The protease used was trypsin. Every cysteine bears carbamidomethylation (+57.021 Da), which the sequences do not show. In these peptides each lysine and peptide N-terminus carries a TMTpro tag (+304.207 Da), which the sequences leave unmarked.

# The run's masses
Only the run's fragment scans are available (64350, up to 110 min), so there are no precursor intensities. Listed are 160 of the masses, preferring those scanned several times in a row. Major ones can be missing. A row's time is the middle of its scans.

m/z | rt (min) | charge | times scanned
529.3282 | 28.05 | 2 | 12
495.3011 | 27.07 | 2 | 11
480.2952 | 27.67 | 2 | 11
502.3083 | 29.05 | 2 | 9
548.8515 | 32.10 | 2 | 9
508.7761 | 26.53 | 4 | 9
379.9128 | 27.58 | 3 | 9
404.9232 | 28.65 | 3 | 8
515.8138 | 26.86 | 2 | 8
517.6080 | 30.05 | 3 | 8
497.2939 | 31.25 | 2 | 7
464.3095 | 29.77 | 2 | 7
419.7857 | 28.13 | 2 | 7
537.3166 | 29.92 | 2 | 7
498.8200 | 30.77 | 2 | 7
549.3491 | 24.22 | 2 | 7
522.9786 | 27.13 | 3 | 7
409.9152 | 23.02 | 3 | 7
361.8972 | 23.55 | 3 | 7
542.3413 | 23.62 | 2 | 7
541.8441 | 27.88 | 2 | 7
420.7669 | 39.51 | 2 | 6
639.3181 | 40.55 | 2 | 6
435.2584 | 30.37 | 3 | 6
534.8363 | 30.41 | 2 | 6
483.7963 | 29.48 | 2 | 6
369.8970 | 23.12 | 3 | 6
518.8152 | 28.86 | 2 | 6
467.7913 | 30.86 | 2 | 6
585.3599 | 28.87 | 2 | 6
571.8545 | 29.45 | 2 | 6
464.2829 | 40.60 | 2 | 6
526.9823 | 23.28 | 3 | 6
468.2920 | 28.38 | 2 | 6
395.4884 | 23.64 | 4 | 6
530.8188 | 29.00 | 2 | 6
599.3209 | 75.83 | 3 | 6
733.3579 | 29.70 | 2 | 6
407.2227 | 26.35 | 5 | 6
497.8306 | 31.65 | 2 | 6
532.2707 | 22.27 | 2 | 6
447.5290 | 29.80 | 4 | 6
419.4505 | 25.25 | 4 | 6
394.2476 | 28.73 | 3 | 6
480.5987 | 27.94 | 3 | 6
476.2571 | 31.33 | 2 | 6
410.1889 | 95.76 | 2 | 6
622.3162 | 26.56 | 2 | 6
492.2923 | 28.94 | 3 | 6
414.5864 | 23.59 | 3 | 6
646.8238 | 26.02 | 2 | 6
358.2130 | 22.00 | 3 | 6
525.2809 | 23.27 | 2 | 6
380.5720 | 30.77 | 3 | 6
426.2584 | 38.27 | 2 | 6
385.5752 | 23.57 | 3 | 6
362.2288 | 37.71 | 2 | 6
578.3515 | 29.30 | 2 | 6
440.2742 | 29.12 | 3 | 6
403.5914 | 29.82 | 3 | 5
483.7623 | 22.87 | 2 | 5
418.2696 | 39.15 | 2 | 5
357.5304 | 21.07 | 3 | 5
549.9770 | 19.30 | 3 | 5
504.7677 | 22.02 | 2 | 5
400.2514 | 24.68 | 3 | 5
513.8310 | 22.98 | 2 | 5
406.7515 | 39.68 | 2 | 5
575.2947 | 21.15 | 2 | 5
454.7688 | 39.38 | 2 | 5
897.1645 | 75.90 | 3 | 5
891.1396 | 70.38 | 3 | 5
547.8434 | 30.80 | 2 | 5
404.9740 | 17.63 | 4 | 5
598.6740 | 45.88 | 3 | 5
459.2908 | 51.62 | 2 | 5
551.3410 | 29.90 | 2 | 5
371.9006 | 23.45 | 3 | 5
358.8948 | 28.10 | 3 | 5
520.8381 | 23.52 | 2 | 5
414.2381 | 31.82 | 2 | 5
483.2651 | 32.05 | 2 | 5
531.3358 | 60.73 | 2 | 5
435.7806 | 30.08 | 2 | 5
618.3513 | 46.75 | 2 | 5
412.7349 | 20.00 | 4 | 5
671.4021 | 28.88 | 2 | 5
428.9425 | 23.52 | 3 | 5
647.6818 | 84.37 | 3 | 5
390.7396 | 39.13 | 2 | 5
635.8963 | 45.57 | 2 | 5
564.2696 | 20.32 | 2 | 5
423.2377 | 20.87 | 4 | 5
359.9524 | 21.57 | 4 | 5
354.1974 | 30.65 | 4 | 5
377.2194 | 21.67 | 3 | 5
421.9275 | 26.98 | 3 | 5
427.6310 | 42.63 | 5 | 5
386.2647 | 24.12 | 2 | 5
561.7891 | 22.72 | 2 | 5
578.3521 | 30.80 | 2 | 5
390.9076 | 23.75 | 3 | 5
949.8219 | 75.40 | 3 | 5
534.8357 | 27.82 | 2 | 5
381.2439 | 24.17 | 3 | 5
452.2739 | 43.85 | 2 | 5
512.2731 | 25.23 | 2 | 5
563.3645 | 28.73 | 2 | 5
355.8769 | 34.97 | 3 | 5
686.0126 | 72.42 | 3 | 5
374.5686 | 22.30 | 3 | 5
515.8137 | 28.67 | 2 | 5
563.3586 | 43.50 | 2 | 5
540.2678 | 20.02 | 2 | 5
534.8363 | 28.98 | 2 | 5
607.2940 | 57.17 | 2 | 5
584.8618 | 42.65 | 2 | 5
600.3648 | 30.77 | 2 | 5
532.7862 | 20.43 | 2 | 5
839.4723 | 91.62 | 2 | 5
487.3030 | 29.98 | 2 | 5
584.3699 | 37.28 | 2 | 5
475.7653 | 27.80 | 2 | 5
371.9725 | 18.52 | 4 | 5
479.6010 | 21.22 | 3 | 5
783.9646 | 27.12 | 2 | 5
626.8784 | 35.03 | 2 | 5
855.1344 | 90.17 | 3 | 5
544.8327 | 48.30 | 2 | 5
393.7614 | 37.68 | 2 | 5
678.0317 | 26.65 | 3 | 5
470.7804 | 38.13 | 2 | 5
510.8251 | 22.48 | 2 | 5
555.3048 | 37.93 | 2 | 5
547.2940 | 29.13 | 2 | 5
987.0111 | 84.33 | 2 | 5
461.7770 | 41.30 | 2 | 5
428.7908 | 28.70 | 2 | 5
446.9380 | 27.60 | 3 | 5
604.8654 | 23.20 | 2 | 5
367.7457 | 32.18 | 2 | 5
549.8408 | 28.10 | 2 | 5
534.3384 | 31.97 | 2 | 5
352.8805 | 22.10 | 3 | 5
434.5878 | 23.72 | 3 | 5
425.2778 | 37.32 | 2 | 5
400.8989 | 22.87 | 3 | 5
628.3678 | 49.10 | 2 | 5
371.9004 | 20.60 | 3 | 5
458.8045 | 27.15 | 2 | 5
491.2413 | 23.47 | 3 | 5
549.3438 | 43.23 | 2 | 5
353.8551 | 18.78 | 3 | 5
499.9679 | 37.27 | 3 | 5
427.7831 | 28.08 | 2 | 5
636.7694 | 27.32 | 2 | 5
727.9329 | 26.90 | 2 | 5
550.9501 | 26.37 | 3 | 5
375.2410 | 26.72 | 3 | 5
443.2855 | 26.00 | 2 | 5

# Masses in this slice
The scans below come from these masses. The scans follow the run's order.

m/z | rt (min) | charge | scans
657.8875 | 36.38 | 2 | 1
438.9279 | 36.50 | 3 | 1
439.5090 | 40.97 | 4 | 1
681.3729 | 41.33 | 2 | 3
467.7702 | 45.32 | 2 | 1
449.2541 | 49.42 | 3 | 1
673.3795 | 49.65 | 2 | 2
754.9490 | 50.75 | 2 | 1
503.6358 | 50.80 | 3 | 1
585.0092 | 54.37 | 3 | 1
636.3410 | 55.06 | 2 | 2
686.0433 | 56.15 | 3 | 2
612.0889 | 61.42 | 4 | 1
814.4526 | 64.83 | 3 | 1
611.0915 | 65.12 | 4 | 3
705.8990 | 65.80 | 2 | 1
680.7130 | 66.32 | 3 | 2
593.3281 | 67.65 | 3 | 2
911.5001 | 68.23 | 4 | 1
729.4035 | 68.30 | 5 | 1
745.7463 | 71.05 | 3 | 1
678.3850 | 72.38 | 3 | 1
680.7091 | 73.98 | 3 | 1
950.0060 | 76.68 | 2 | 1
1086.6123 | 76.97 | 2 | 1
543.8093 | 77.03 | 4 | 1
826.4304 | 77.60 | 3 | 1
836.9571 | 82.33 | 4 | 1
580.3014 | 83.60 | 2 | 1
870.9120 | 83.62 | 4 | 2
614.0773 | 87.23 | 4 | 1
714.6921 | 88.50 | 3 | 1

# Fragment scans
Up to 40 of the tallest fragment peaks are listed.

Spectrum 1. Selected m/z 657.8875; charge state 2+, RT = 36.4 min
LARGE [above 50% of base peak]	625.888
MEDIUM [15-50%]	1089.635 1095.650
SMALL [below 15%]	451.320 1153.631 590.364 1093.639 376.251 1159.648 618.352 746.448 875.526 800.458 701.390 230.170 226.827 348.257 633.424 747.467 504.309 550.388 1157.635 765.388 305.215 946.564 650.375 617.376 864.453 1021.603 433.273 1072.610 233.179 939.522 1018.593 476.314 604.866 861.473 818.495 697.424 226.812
Ions assigned: y1 at 451.320; y2 at 550.388; y3 at 697.424; y6 at 939.522; b1 at 376.251; b2 at 433.273; b3 at 504.309; b4 at 618.352; b5 at 765.388; b6 at 864.453; y3-CH4SO at 633.424; y4-CH4SO at 747.467; y6-CH4SO at 875.526; b5-CH4SO at 701.390; b6-CH4SO at 800.458; a1 at 348.257; a3 at 476.314; parent-CH4SO^2 at 625.888; tag ion at 305.215
Call: AGANM(ox)VK, 99%

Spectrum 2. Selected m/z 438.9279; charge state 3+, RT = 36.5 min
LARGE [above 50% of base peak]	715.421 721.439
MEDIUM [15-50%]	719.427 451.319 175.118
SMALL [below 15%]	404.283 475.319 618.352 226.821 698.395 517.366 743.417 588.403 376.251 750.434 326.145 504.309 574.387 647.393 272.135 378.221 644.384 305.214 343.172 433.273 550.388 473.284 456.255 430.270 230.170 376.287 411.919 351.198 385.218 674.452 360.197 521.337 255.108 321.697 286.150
Same neutral mass as scan 1, at another charge and at about the same time. Shared peaks include that scan's b1, b2, b3, b4, y1 and y2.
Ions assigned: y1 at 451.319; y2 at 550.388; b1 at 376.251; b2 at 433.273; b3 at 504.309; b4 at 618.352; tag ion at 305.214
Call: AGANM(ox)VK, 90%

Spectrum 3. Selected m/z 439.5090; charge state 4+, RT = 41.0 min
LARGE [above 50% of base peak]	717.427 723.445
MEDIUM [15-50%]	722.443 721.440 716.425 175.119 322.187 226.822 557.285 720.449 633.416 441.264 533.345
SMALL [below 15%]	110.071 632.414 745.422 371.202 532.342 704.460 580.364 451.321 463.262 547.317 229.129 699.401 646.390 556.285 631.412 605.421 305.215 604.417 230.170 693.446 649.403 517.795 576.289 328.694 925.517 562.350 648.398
Ions assigned: y1 at 451.321; y2 at 580.364; y3 at 693.446; b2 at 547.317; b4^2 at 371.202; b6 at 925.517; b6^2 at 463.262; y2-H2O at 562.350; imm H at 110.071; tag ion at 305.215
Call: NQHGLAHLEK, 90%

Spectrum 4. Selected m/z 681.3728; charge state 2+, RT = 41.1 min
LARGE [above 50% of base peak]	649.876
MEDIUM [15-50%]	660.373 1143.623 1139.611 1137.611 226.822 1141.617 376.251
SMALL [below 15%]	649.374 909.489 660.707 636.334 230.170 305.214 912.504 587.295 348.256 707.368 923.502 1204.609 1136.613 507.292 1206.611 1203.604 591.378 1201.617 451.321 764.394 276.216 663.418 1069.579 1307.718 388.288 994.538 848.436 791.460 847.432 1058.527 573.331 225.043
Ions assigned: y1 at 451.321; b1 at 376.251; b2 at 507.292; b3 at 636.334; b4 at 707.368; b5 at 764.394; y3-CH4SO at 591.378; y5-CH4SO at 791.460; b6-CH4SO at 847.432; a1 at 348.256; parent-CH4SO^2 at 649.374; tag ion at 305.214
Call: AMEAGM(ox)K, 90%

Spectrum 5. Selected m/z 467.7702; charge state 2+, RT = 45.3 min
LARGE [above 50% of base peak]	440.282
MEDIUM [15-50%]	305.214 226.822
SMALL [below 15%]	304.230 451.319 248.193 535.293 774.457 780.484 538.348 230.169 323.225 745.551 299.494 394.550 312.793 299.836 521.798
Ions assigned: no assignments
Call: none found

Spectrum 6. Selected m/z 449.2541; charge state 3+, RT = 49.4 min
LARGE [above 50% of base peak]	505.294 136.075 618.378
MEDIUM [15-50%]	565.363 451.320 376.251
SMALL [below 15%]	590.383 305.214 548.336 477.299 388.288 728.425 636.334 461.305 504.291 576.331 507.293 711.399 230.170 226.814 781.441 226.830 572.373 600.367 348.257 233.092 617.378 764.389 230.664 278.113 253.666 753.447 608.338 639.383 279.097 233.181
Compared with scan 4, the neutral mass is about 15.99 Da lighter. The peaks in common include that scan's b1, b2, b3, b5 and y1.
Ions assigned: y1 at 451.320; y3 at 639.383; b1 at 376.251; b2 at 507.293; b3 at 636.334; b5 at 764.389; a1 at 348.257; a3 at 608.338; tag ion at 305.214
Call: AMEAGMK, 99%

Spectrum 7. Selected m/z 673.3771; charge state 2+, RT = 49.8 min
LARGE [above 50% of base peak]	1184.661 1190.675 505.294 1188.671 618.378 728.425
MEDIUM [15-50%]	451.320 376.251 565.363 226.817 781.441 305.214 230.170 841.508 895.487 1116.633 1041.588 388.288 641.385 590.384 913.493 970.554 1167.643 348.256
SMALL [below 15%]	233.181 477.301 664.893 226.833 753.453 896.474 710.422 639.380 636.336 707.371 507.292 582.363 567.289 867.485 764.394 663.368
Same neutral mass as scan 6, in a different charge state and at about the same time. Shared peaks include scan 6's b1, b2, b3, b5, y1 and y3.
Ions assigned: y1 at 451.320; y2 at 582.363; y3 at 639.380; y4 at 710.422; b1 at 376.251; b2 at 507.292; b3 at 636.336; b4 at 707.371; b5 at 764.394; a1 at 348.256; tag ion at 305.214
Call: AMEAGMK, 90%

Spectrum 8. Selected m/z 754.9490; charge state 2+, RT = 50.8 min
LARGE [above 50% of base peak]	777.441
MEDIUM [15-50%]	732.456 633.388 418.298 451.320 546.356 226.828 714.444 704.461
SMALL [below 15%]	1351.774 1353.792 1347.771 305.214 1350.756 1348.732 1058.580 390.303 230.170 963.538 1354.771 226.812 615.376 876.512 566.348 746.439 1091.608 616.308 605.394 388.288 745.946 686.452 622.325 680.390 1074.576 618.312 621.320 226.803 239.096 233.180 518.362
Ions assigned: y1 at 451.320; y2 at 566.348; y3 at 680.390; y4 at 777.441; y5 at 876.512; y6 at 963.538; y7 at 1091.608; b1 at 418.298; b2 at 546.356; b3 at 633.388; b4 at 732.456; b7 at 1058.580; y7-NH3 at 1074.576; b3-H2O at 615.376; b4-H2O at 714.444; a1 at 390.303; a2 at 518.362; a3 at 605.394; a4 at 704.461; parent-H2O^2 at 745.946; parent-NH3^2 at 746.439; tag ion at 305.214
Call: LQSVPNDK, 99%

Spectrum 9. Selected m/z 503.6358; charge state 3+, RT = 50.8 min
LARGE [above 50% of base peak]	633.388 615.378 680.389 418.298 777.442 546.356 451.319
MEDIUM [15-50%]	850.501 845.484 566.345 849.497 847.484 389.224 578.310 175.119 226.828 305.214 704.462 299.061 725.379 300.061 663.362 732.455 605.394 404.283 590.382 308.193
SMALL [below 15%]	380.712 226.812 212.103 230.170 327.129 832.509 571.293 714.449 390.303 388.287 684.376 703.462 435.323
Same neutral mass as scan 8, at another charge and at about the same time. Shared peaks include scan 8's b1, b2, b3, b4, y1, y2, y3 and y4.
Ions assigned: y1 at 451.319; y2 at 566.345; y3 at 680.389; y4 at 777.442; y4^2 at 389.224; b1 at 418.298; b2 at 546.356; b3 at 633.388; b4 at 732.455; y3-NH3 at 663.362; y4-NH3^2 at 380.712; b3-H2O at 615.378; b4-H2O at 714.449; a1 at 390.303; a3 at 605.394; a4 at 704.462; internal-PN at 212.103; internal-PND at 327.129; tag ion at 305.214
Call: LQSVPNDK, 99%

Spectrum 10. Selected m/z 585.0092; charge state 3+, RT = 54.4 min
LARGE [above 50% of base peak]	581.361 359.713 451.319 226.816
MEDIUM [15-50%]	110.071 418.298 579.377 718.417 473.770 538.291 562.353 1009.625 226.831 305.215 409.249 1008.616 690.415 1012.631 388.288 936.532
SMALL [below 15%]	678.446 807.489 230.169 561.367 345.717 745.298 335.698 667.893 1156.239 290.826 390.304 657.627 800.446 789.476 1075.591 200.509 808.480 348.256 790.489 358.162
Ions assigned: y1 at 451.319; y2 at 579.377; y3 at 678.446; y4 at 807.489; y5 at 936.532; b1 at 418.298; b2 at 581.361; b3 at 718.417; b3^2 at 359.713; b4^2 at 409.249; b5^2 at 473.770; b6^2 at 538.291; y2-H2O at 561.367; y2-NH3 at 562.353; y4-H2O at 789.476; a1 at 390.304; internal-VEE at 358.162; imm H at 110.071; tag ion at 305.215
Call: LYHVEEVQK, 99%

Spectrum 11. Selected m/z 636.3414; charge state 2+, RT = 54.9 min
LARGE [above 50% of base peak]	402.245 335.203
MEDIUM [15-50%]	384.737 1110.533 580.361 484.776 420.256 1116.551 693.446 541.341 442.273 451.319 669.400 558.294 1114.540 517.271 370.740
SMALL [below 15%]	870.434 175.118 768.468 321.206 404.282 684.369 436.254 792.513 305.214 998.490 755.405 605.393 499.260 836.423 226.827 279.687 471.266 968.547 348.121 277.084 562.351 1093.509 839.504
Ions assigned: y1 at 175.118; y4 at 402.245; y5 at 517.271; y8 at 836.423; b1 at 436.254; b3 at 684.369; b4 at 755.405; b5 at 870.434; b7 at 998.490; tag ion at 305.214
Call: MTFAN(deam)GAVR, 99%

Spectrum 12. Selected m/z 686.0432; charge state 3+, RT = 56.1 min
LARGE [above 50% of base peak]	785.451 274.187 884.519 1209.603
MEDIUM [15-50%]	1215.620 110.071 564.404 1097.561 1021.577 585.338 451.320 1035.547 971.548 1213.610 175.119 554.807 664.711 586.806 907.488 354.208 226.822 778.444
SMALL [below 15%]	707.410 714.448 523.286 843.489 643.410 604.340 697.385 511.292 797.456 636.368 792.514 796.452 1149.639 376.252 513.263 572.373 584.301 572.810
Ions assigned: y1 at 175.119; y5 at 585.338; y7 at 785.451; y8 at 884.519; y9 at 1021.577; y9^2 at 511.292; y10 at 1149.639; b1 at 376.252; b2 at 523.286; b3 at 636.368; b4 at 707.410; b5 at 778.444; b6 at 907.488; b7 at 1035.547; b8^2 at 586.806; b3-CH4SO at 572.373; b4-CH4SO at 643.410; b5-CH4SO at 714.448; b6-CH4SO at 843.489; b7-CH4SO at 971.548; parent-CH4SO^3 at 664.711; imm H at 110.071
Call: AM(ox)LAAEQHVVTPALER, 99%

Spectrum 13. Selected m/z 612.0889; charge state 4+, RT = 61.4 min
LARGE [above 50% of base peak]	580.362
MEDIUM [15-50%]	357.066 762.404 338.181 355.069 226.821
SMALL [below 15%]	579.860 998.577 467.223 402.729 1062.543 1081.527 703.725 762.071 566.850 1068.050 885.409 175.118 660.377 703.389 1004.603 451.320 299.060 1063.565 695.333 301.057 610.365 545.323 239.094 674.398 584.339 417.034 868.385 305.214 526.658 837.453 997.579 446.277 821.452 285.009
Ions assigned: y1 at 175.118; y2 at 338.181; y3 at 467.223; y5 at 695.333; y6 at 885.409; y8 at 1081.527; y10^2 at 821.452; b4^2 at 402.729; b9^3 at 584.339; b11^3 at 660.377; b12^3 at 703.389; y6-NH3 at 868.385; b5-NH3^2 at 610.365; b6-NH3^2 at 674.398; tag ion at 305.214; b12^3 isotope at 703.725
Call: LRDDKQPVW(kyn)LDEYR, 90%

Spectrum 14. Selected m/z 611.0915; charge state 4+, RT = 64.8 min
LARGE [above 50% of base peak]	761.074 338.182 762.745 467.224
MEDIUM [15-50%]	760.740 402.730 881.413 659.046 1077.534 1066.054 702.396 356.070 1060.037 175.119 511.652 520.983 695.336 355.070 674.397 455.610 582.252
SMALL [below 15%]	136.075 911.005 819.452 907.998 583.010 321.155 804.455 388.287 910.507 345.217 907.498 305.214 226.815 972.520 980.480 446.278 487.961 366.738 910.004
Compared with scan 13, the neutral mass is about 3.99 Da lighter. The peaks in common include that scan's b4^2, y1, y2, y3 and y5. Shifted by that mass, divided by the ion's charge: scan 13's b9^3 to 583.010, b11^3 to 659.046, y6 to 881.413, y8 to 1077.534, y10^2 to 819.452.
Ions assigned: y1 at 175.119; y2 at 338.182; y3 at 467.224; y4 at 582.252; y5 at 695.336; y6 at 881.413; y7 at 980.480; y8 at 1077.534; y10^2 at 819.452; b3^2 at 345.217; b4 at 804.455; b4^2 at 402.730; b6^3 at 455.610; b7^3 at 487.961; b8^3 at 520.983; b9^3 at 583.010; b11^3 at 659.046; y2-NH3 at 321.155; b6-NH3^2 at 674.397; imm Y at 136.075; tag ion at 305.214
Call: LRDDKQPVWLDEYR, 99%

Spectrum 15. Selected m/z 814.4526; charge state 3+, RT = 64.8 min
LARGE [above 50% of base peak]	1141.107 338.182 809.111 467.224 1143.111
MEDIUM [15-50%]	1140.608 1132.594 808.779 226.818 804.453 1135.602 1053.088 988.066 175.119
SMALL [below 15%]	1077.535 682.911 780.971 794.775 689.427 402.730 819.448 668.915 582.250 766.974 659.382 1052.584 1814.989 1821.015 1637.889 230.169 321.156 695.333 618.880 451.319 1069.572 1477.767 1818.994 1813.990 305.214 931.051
The same neutral mass as scan 14, at another charge and at about the same time. Shared peaks include that scan's b4^2, y1, y2, y3, y4, y5, y8 and y10^2.
Ions assigned: y1 at 175.119; y2 at 338.182; y3 at 467.224; y4 at 582.250; y5 at 695.333; y8 at 1077.535; y10 at 1637.889; y10^2 at 819.448; b3 at 689.427; b4 at 804.453; b4^2 at 402.730; b5^2 at 618.880; b6^2 at 682.911; b8^2 at 780.971; b11^2 at 988.066; b12^2 at 1052.584; y2-NH3 at 321.156; parent-NH3^3 at 808.779; tag ion at 305.214; parent-NH3^3 isotope at 809.111
Call: LRDDKQPVWLDEYR, 99%

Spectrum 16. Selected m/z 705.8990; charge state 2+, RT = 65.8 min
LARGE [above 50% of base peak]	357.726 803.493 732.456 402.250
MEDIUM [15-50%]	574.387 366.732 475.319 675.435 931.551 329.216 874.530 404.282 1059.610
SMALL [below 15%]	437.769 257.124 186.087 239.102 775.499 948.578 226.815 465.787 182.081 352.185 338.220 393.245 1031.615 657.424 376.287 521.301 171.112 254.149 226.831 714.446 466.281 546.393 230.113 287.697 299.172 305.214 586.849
Ions assigned: y1 at 182.081; y2 at 239.102; y3 at 352.185; b1 at 404.282; b2 at 475.319; b3 at 574.387; b4 at 675.435; b5 at 732.456; b6 at 803.493; b7 at 874.530; b8 at 931.551; b9 at 1059.610; b4-H2O at 657.424; b5-H2O at 714.446; a1 at 376.287; a3 at 546.393; a6 at 775.499; a9 at 1031.615; internal-AV at 171.112; internal-GQ at 186.087; internal-TGA at 230.113; internal-AGQ at 257.124; internal-GQI at 299.172; tag ion at 305.214
Call: VAVTGAAGQIGY, 99%

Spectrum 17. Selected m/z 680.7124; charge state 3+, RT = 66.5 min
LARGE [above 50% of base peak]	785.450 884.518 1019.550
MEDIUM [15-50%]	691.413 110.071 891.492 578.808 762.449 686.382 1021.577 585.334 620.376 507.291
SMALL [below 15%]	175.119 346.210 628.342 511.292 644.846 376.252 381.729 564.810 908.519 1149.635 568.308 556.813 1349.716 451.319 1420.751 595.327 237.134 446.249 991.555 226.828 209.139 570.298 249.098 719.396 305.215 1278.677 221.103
Compared with scan 12, the neutral mass is about 15.99 Da lighter. Shared peaks include scan 12's b1, y1, y5, y7, y8, y9, y9^2 and y10. Shifted by that mass: that scan's b2 to 507.291, b3 to 620.376, b4 to 691.413, b5 to 762.449, b6 to 891.492.
Ions assigned: y1 at 175.119; y5 at 585.334; y6 at 686.382; y7 at 785.450; y8 at 884.518; y9 at 1021.577; y9^2 at 511.292; y10 at 1149.635; y11 at 1278.677; y12 at 1349.716; y13 at 1420.751; b1 at 376.252; b2 at 507.291; b3 at 620.376; b4 at 691.413; b5 at 762.449; b6 at 891.492; b7 at 1019.550; b8^2 at 578.808; b9^2 at 628.342; y5-NH3 at 568.308; b8-NH3^2 at 570.298; b11-H2O^2 at 719.396; a7 at 991.555; internal-HV-CO at 209.139; internal-HV at 237.134; imm H at 110.071; tag ion at 305.215
Call: AMLAAEQHVVTPALER, 99%

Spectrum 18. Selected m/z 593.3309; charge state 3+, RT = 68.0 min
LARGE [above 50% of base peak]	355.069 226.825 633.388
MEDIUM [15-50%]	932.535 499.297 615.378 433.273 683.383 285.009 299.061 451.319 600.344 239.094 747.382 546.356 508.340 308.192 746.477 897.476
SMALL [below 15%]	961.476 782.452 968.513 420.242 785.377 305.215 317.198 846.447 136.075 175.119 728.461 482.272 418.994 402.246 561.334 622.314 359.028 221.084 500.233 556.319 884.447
Ions assigned: y1 at 175.119; y4 at 402.246; y5 at 499.297; y6 at 600.344; y7 at 747.382; y8 at 846.447; y9 at 961.476; b1 at 433.273; b2 at 546.356; b3 at 633.388; b4 at 746.477; b6 at 932.535; y5-NH3 at 482.272; y7-CH4SO at 683.383; y8-CH4SO at 782.452; y9-CH4SO at 897.476; y10-CH4SO at 968.513; b3-H2O at 615.378; b4-H2O at 728.461; tag ion at 305.215
Call: QLSIADVM(ox)TPGGIR, 99%

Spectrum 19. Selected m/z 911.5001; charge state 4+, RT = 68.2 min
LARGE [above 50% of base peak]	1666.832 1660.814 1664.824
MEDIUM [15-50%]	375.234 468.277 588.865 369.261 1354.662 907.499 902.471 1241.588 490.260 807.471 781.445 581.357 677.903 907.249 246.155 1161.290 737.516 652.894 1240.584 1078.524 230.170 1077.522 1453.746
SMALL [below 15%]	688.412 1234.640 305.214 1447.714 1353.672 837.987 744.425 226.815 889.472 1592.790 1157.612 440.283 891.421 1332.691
Ions assigned: y7 at 807.471; y9^2 at 677.903; y24^2 at 1453.746; b1 at 737.516; b1^2 at 369.261; b5^2 at 588.865; b6^2 at 652.894; b7^2 at 688.412; b9^2 at 781.445; b10^2 at 837.987; parent-NH3^4 at 907.249; tag ion at 305.214; parent-NH3^4 isotope at 907.499
Call: KPLNDQAGELANENADKDYASLVVR, 90%

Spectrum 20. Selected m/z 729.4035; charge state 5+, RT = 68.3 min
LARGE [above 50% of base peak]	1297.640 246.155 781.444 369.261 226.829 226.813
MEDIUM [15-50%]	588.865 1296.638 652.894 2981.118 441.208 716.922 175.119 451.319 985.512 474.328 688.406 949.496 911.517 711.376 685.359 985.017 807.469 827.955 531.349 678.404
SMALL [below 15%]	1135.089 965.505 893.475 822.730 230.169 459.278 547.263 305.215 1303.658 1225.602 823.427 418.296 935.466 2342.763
The same neutral mass as scan 19, in a different charge state and at about the same time. Shared peaks include scan 19's b1^2, b5^2, b6^2, b7^2, b9^2 and y7.
Ions assigned: y1 at 175.119; y7 at 807.469; y12^2 at 827.955; y14^2 at 949.496; y15^2 at 985.017; b1^2 at 369.261; b3^2 at 474.328; b4^2 at 531.349; b5^2 at 588.865; b6^2 at 652.894; b7^2 at 688.406; b8^2 at 716.922; b9^2 at 781.444; tag ion at 305.215; y15^2 isotope at 985.512
Call: KPLNDQAGELANENADKDYASLVVR, 99%

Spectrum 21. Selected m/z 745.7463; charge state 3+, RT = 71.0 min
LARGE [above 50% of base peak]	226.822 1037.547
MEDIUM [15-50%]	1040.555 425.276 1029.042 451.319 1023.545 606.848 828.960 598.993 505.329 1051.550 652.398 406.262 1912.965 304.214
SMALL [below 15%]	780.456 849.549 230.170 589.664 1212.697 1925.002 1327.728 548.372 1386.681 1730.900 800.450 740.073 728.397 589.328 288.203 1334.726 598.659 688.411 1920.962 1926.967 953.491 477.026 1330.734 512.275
Ions assigned: y2^2 at 304.214; y4 at 849.549; y4^2 at 425.276; y7 at 1212.697; y7^2 at 606.848; y8 at 1327.728; y9^2 at 728.397; y11 at 1730.900; b1 at 406.262; b2 at 505.329; b3 at 652.398; b4 at 780.456; b6 at 1023.545; b9 at 1386.681; parent-NH3^3 at 740.073
Call: TVFQQDFTDIEKR, 99%

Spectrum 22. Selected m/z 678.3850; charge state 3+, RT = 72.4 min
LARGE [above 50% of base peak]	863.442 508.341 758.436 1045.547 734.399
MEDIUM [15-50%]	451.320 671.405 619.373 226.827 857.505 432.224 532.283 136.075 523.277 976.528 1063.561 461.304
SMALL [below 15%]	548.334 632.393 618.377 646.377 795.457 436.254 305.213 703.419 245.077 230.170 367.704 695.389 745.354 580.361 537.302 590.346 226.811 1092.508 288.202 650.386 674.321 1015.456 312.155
Ions assigned: y1 at 451.320; y2 at 508.341; y3 at 671.405; y4 at 758.436; y5 at 857.505; b2 at 461.304; b3 at 548.334; b4 at 619.373; b5 at 734.399; b6 at 863.442; b7 at 976.528; b8 at 1063.561; b8-H2O at 1045.547; internal-DQ(deam) at 245.077; imm Y at 136.075; tag ion at 305.213
Call: GVSADQ(deam)ISIVSYGK, 99%

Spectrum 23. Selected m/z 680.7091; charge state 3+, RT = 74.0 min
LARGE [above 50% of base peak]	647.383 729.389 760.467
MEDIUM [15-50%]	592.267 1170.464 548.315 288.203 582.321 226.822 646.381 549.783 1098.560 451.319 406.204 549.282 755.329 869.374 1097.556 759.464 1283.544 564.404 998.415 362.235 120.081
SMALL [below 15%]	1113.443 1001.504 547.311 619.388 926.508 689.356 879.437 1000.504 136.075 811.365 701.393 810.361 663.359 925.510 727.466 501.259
Ions assigned: y1 at 451.319; y2 at 564.404; y3 at 727.466; b3 at 663.359; b5 at 879.437; imm F at 120.081; imm Y at 136.075
Call: TQETDTVSFYLK, 90%
Apparently also in the isolation window: GWVIIGDENYGEGSSR, 3+, precursor 681.67. Ions: y4 at 406.204; b2 at 548.315; y6 at 592.267; b3 at 647.383; y7 at 755.329; b4 at 760.467; y8 at 869.374; y9 at 998.415; y10 at 1113.443; y11 at 1170.464; y12 at 1283.544

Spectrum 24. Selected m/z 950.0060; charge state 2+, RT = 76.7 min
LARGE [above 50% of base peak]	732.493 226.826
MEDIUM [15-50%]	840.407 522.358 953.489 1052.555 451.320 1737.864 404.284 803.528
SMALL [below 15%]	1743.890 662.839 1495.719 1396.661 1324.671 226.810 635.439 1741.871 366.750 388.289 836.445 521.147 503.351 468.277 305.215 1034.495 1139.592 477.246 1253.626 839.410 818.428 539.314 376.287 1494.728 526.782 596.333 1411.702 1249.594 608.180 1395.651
Ions assigned: y8 at 818.428; y10 at 1034.495; y13 at 1395.651; y14 at 1494.728; b1 at 404.284; b2 at 503.351; a1 at 376.287; tag ion at 305.215; y13 isotope at 1396.661; y14 isotope at 1495.719
Call: VVFVDESPMAVASSR via the M+1 peak, 75%

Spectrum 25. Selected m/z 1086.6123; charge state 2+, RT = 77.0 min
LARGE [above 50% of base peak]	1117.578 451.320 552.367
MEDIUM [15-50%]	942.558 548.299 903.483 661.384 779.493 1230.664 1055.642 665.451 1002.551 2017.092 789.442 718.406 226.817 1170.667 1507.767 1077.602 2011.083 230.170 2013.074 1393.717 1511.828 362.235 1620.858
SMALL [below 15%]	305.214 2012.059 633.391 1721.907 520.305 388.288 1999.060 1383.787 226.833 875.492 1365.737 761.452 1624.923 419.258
Ions assigned: y1 at 451.320; y2 at 552.367; y3 at 665.451; y4 at 779.493; y5 at 942.558; y6 at 1055.642; y7 at 1170.667; y9 at 1383.787; y11 at 1511.828; y12 at 1624.923; b1 at 362.235; b2 at 419.258; b3 at 548.299; b4 at 661.384; b5 at 718.406; b6 at 789.442; b7 at 903.483; b8 at 1002.551; b9 at 1117.578; b10 at 1230.664; b11 at 1393.717; b12 at 1507.767; b13 at 1620.858; b14 at 1721.907; a3 at 520.305; a4 at 633.391; a6 at 761.452; a7 at 875.492; a11 at 1365.737; parent-H2O^2 at 1077.602; tag ion at 305.214
Call: GGELGANVDIYNLTK, 99%

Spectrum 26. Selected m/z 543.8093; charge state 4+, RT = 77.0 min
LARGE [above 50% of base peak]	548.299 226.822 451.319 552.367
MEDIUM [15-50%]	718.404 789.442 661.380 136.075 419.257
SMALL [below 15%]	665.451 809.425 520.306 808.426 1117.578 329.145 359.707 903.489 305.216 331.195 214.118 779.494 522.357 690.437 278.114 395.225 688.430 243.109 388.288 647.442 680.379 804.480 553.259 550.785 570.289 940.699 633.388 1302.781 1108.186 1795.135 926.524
The same neutral mass as scan 25, in a different charge state and at about the same time. Recurring here: scan 25's b5, b6, b7, b9, y1, y2, y3 and y4.
Ions assigned: y1 at 451.319; y2 at 552.367; y3 at 665.451; y4 at 779.494; b2 at 419.257; b3 at 548.299; b4 at 661.380; b5 at 718.404; b6 at 789.442; b7 at 903.489; b9 at 1117.578; y3-H2O at 647.442; a3 at 520.306; a4 at 633.388; internal-NV at 214.118; internal-GAN at 243.109; internal-YN at 278.114; internal-NVD at 329.145; imm Y at 136.075; tag ion at 305.216
Call: GGELGANVDIYNLTK, 99%

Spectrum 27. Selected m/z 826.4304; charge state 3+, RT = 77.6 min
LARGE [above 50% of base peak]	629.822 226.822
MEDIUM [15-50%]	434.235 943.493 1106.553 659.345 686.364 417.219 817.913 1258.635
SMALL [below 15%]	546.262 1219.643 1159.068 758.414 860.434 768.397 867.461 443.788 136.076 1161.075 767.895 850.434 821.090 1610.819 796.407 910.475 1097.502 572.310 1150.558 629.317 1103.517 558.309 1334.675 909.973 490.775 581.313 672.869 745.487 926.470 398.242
Ions assigned: y4 at 417.219; y5 at 546.262; y6 at 659.345; y7 at 758.414; y9 at 943.493; y10 at 1106.553; y11 at 1219.643; y12 at 1334.675; y14 at 1610.819; b5 at 867.461; b5^2 at 434.235; b6^2 at 490.775; b7^2 at 572.310; b8 at 1258.635; b8^2 at 629.822; b9^2 at 686.364; b10^2 at 767.895; b11^2 at 796.407; b12^2 at 860.434; b13^2 at 909.973; y9-NH3 at 926.470; b5-NH3 at 850.434; internal-GQVI at 398.242; imm Y at 136.076; b10^2 isotope at 768.397; b13^2 isotope at 910.475
Call: RYGADIYDIYGQVIEGQGR, 99%

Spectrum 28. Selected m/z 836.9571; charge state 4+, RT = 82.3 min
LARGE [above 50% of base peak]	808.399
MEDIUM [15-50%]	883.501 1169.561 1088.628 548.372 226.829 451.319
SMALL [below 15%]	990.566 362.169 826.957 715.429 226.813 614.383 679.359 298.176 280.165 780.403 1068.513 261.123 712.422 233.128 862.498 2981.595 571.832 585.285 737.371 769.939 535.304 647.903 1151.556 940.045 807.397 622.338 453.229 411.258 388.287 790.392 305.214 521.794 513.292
Ions assigned: y1 at 451.319; y2 at 614.383; y3 at 715.429; y4 at 862.498; y5^2 at 647.903; y6^2 at 712.422; y7^2 at 769.939; y8^2 at 826.957; y9^2 at 883.501; y10^2 at 940.045; y11^2 at 990.566; y13^2 at 1088.628; b2 at 535.304; b3 at 622.338; b4 at 679.359; b5 at 808.399; b7 at 1068.513; b8 at 1169.561; b5-H2O at 790.392; b8-H2O at 1151.556; a5 at 780.403; internal-PY-CO at 233.128; internal-PY at 261.123; internal-TPV-H2O at 280.165; internal-TPV at 298.176; internal-PYT at 362.169; internal-PVTL at 411.258; tag ion at 305.214
Call: TESGEPYTPVTLLNDEKFTYK, 99%

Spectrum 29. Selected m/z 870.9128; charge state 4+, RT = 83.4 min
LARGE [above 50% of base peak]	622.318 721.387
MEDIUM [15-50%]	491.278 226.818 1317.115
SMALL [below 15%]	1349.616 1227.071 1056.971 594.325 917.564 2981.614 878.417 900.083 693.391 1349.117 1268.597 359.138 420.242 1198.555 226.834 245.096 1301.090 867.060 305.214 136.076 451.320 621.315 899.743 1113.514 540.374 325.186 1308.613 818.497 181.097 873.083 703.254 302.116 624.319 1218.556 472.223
Ions assigned: no assignments
Call: no reliable match

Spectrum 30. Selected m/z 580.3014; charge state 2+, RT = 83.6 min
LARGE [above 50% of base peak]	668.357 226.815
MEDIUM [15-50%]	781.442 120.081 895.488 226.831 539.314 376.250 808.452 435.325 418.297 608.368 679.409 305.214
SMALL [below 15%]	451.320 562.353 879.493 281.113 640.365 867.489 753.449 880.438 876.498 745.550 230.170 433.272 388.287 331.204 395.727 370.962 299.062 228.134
Ions assigned: y2 at 281.113; b1 at 418.297; b2 at 608.368; b3 at 679.409; b4 at 808.452; b5 at 879.493; imm F at 120.081; tag ion at 305.214
Call: IW(kyn)AEAFD, 90%

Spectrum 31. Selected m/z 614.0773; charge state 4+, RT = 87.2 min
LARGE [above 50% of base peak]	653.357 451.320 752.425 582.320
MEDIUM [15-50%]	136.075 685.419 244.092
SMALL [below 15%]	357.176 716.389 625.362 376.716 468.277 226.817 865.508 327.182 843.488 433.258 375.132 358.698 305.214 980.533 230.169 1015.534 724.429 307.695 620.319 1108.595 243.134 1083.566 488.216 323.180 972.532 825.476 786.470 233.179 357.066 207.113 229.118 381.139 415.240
Ions assigned: y1 at 451.320; y2^2 at 307.695; y3 at 685.419; y4 at 786.470; y5 at 843.488; y6 at 972.532; b1 at 468.277; b2 at 582.320; b3 at 653.357; b4 at 752.425; b5 at 865.508; b6 at 980.533; b7 at 1108.595; y5-H2O at 825.476; y7-H2O at 1083.566; a3 at 625.362; a4 at 724.429; internal-ID at 229.118; internal-LE at 243.134; internal-DQ at 244.092; internal-IDQ at 357.176; internal-DQM at 375.132; internal-IDQM at 488.216; imm Y at 136.075; tag ion at 305.214
Call: YNAVIDQMLEEGTAYK, 99%

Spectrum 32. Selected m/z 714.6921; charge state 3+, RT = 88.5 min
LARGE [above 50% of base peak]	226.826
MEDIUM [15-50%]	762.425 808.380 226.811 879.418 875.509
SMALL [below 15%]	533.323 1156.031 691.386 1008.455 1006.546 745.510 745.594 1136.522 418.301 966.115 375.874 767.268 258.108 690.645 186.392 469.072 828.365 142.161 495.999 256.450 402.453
Ions assigned: y6 at 691.386; y7 at 762.425; y8 at 875.509; y9 at 1006.546; b1 at 418.301; b2 at 533.323; b4 at 808.380; b5 at 879.418; b6 at 1008.455; b7 at 1136.522; internal-EQ at 258.108
Call: LDCDAEQMIAAQFGLR, 99%

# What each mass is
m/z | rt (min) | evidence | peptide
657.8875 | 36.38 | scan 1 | AGANM(ox)VK
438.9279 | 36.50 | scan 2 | AGANM(ox)VK
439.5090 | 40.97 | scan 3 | NQHGLAHLEK
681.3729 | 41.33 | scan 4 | AMEAGM(ox)K
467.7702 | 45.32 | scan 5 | unknown
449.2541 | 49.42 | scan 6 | AMEAGMK
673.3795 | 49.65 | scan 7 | AMEAGMK
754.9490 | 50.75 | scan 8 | LQSVPNDK
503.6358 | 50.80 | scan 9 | LQSVPNDK
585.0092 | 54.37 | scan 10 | LYHVEEVQK
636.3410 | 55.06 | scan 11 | MTFAN(deam)GAVR
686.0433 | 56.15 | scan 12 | AM(ox)LAAEQHVVTPALER
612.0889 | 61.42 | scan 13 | LRDDKQPVW(kyn)LDEYR
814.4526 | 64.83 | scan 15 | LRDDKQPVWLDEYR
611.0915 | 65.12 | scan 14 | LRDDKQPVWLDEYR
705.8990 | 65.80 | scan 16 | VAVTGAAGQIGY
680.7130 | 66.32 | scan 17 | AMLAAEQHVVTPALER
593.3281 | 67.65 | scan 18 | QLSIADVM(ox)TPGGIR
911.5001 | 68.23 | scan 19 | KPLNDQAGELANENADKDYASLVVR
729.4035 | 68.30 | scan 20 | KPLNDQAGELANENADKDYASLVVR
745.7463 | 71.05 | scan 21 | TVFQQDFTDIEKR
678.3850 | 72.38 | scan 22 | GVSADQ(deam)ISIVSYGK
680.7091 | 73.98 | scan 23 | TQETDTVSFYLK
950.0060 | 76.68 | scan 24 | VVFVDESPMAVASSR via the M+1 peak (uncertain)
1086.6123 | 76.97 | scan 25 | GGELGANVDIYNLTK
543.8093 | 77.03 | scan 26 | GGELGANVDIYNLTK
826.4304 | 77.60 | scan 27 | RYGADIYDIYGQVIEGQGR
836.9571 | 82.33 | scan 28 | TESGEPYTPVTLLNDEKFTYK
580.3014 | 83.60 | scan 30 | IW(kyn)AEAFD
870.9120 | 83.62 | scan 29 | unknown
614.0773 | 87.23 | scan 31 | YNAVIDQMLEEGTAYK
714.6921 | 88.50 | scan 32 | LDCDAEQMIAAQFGLR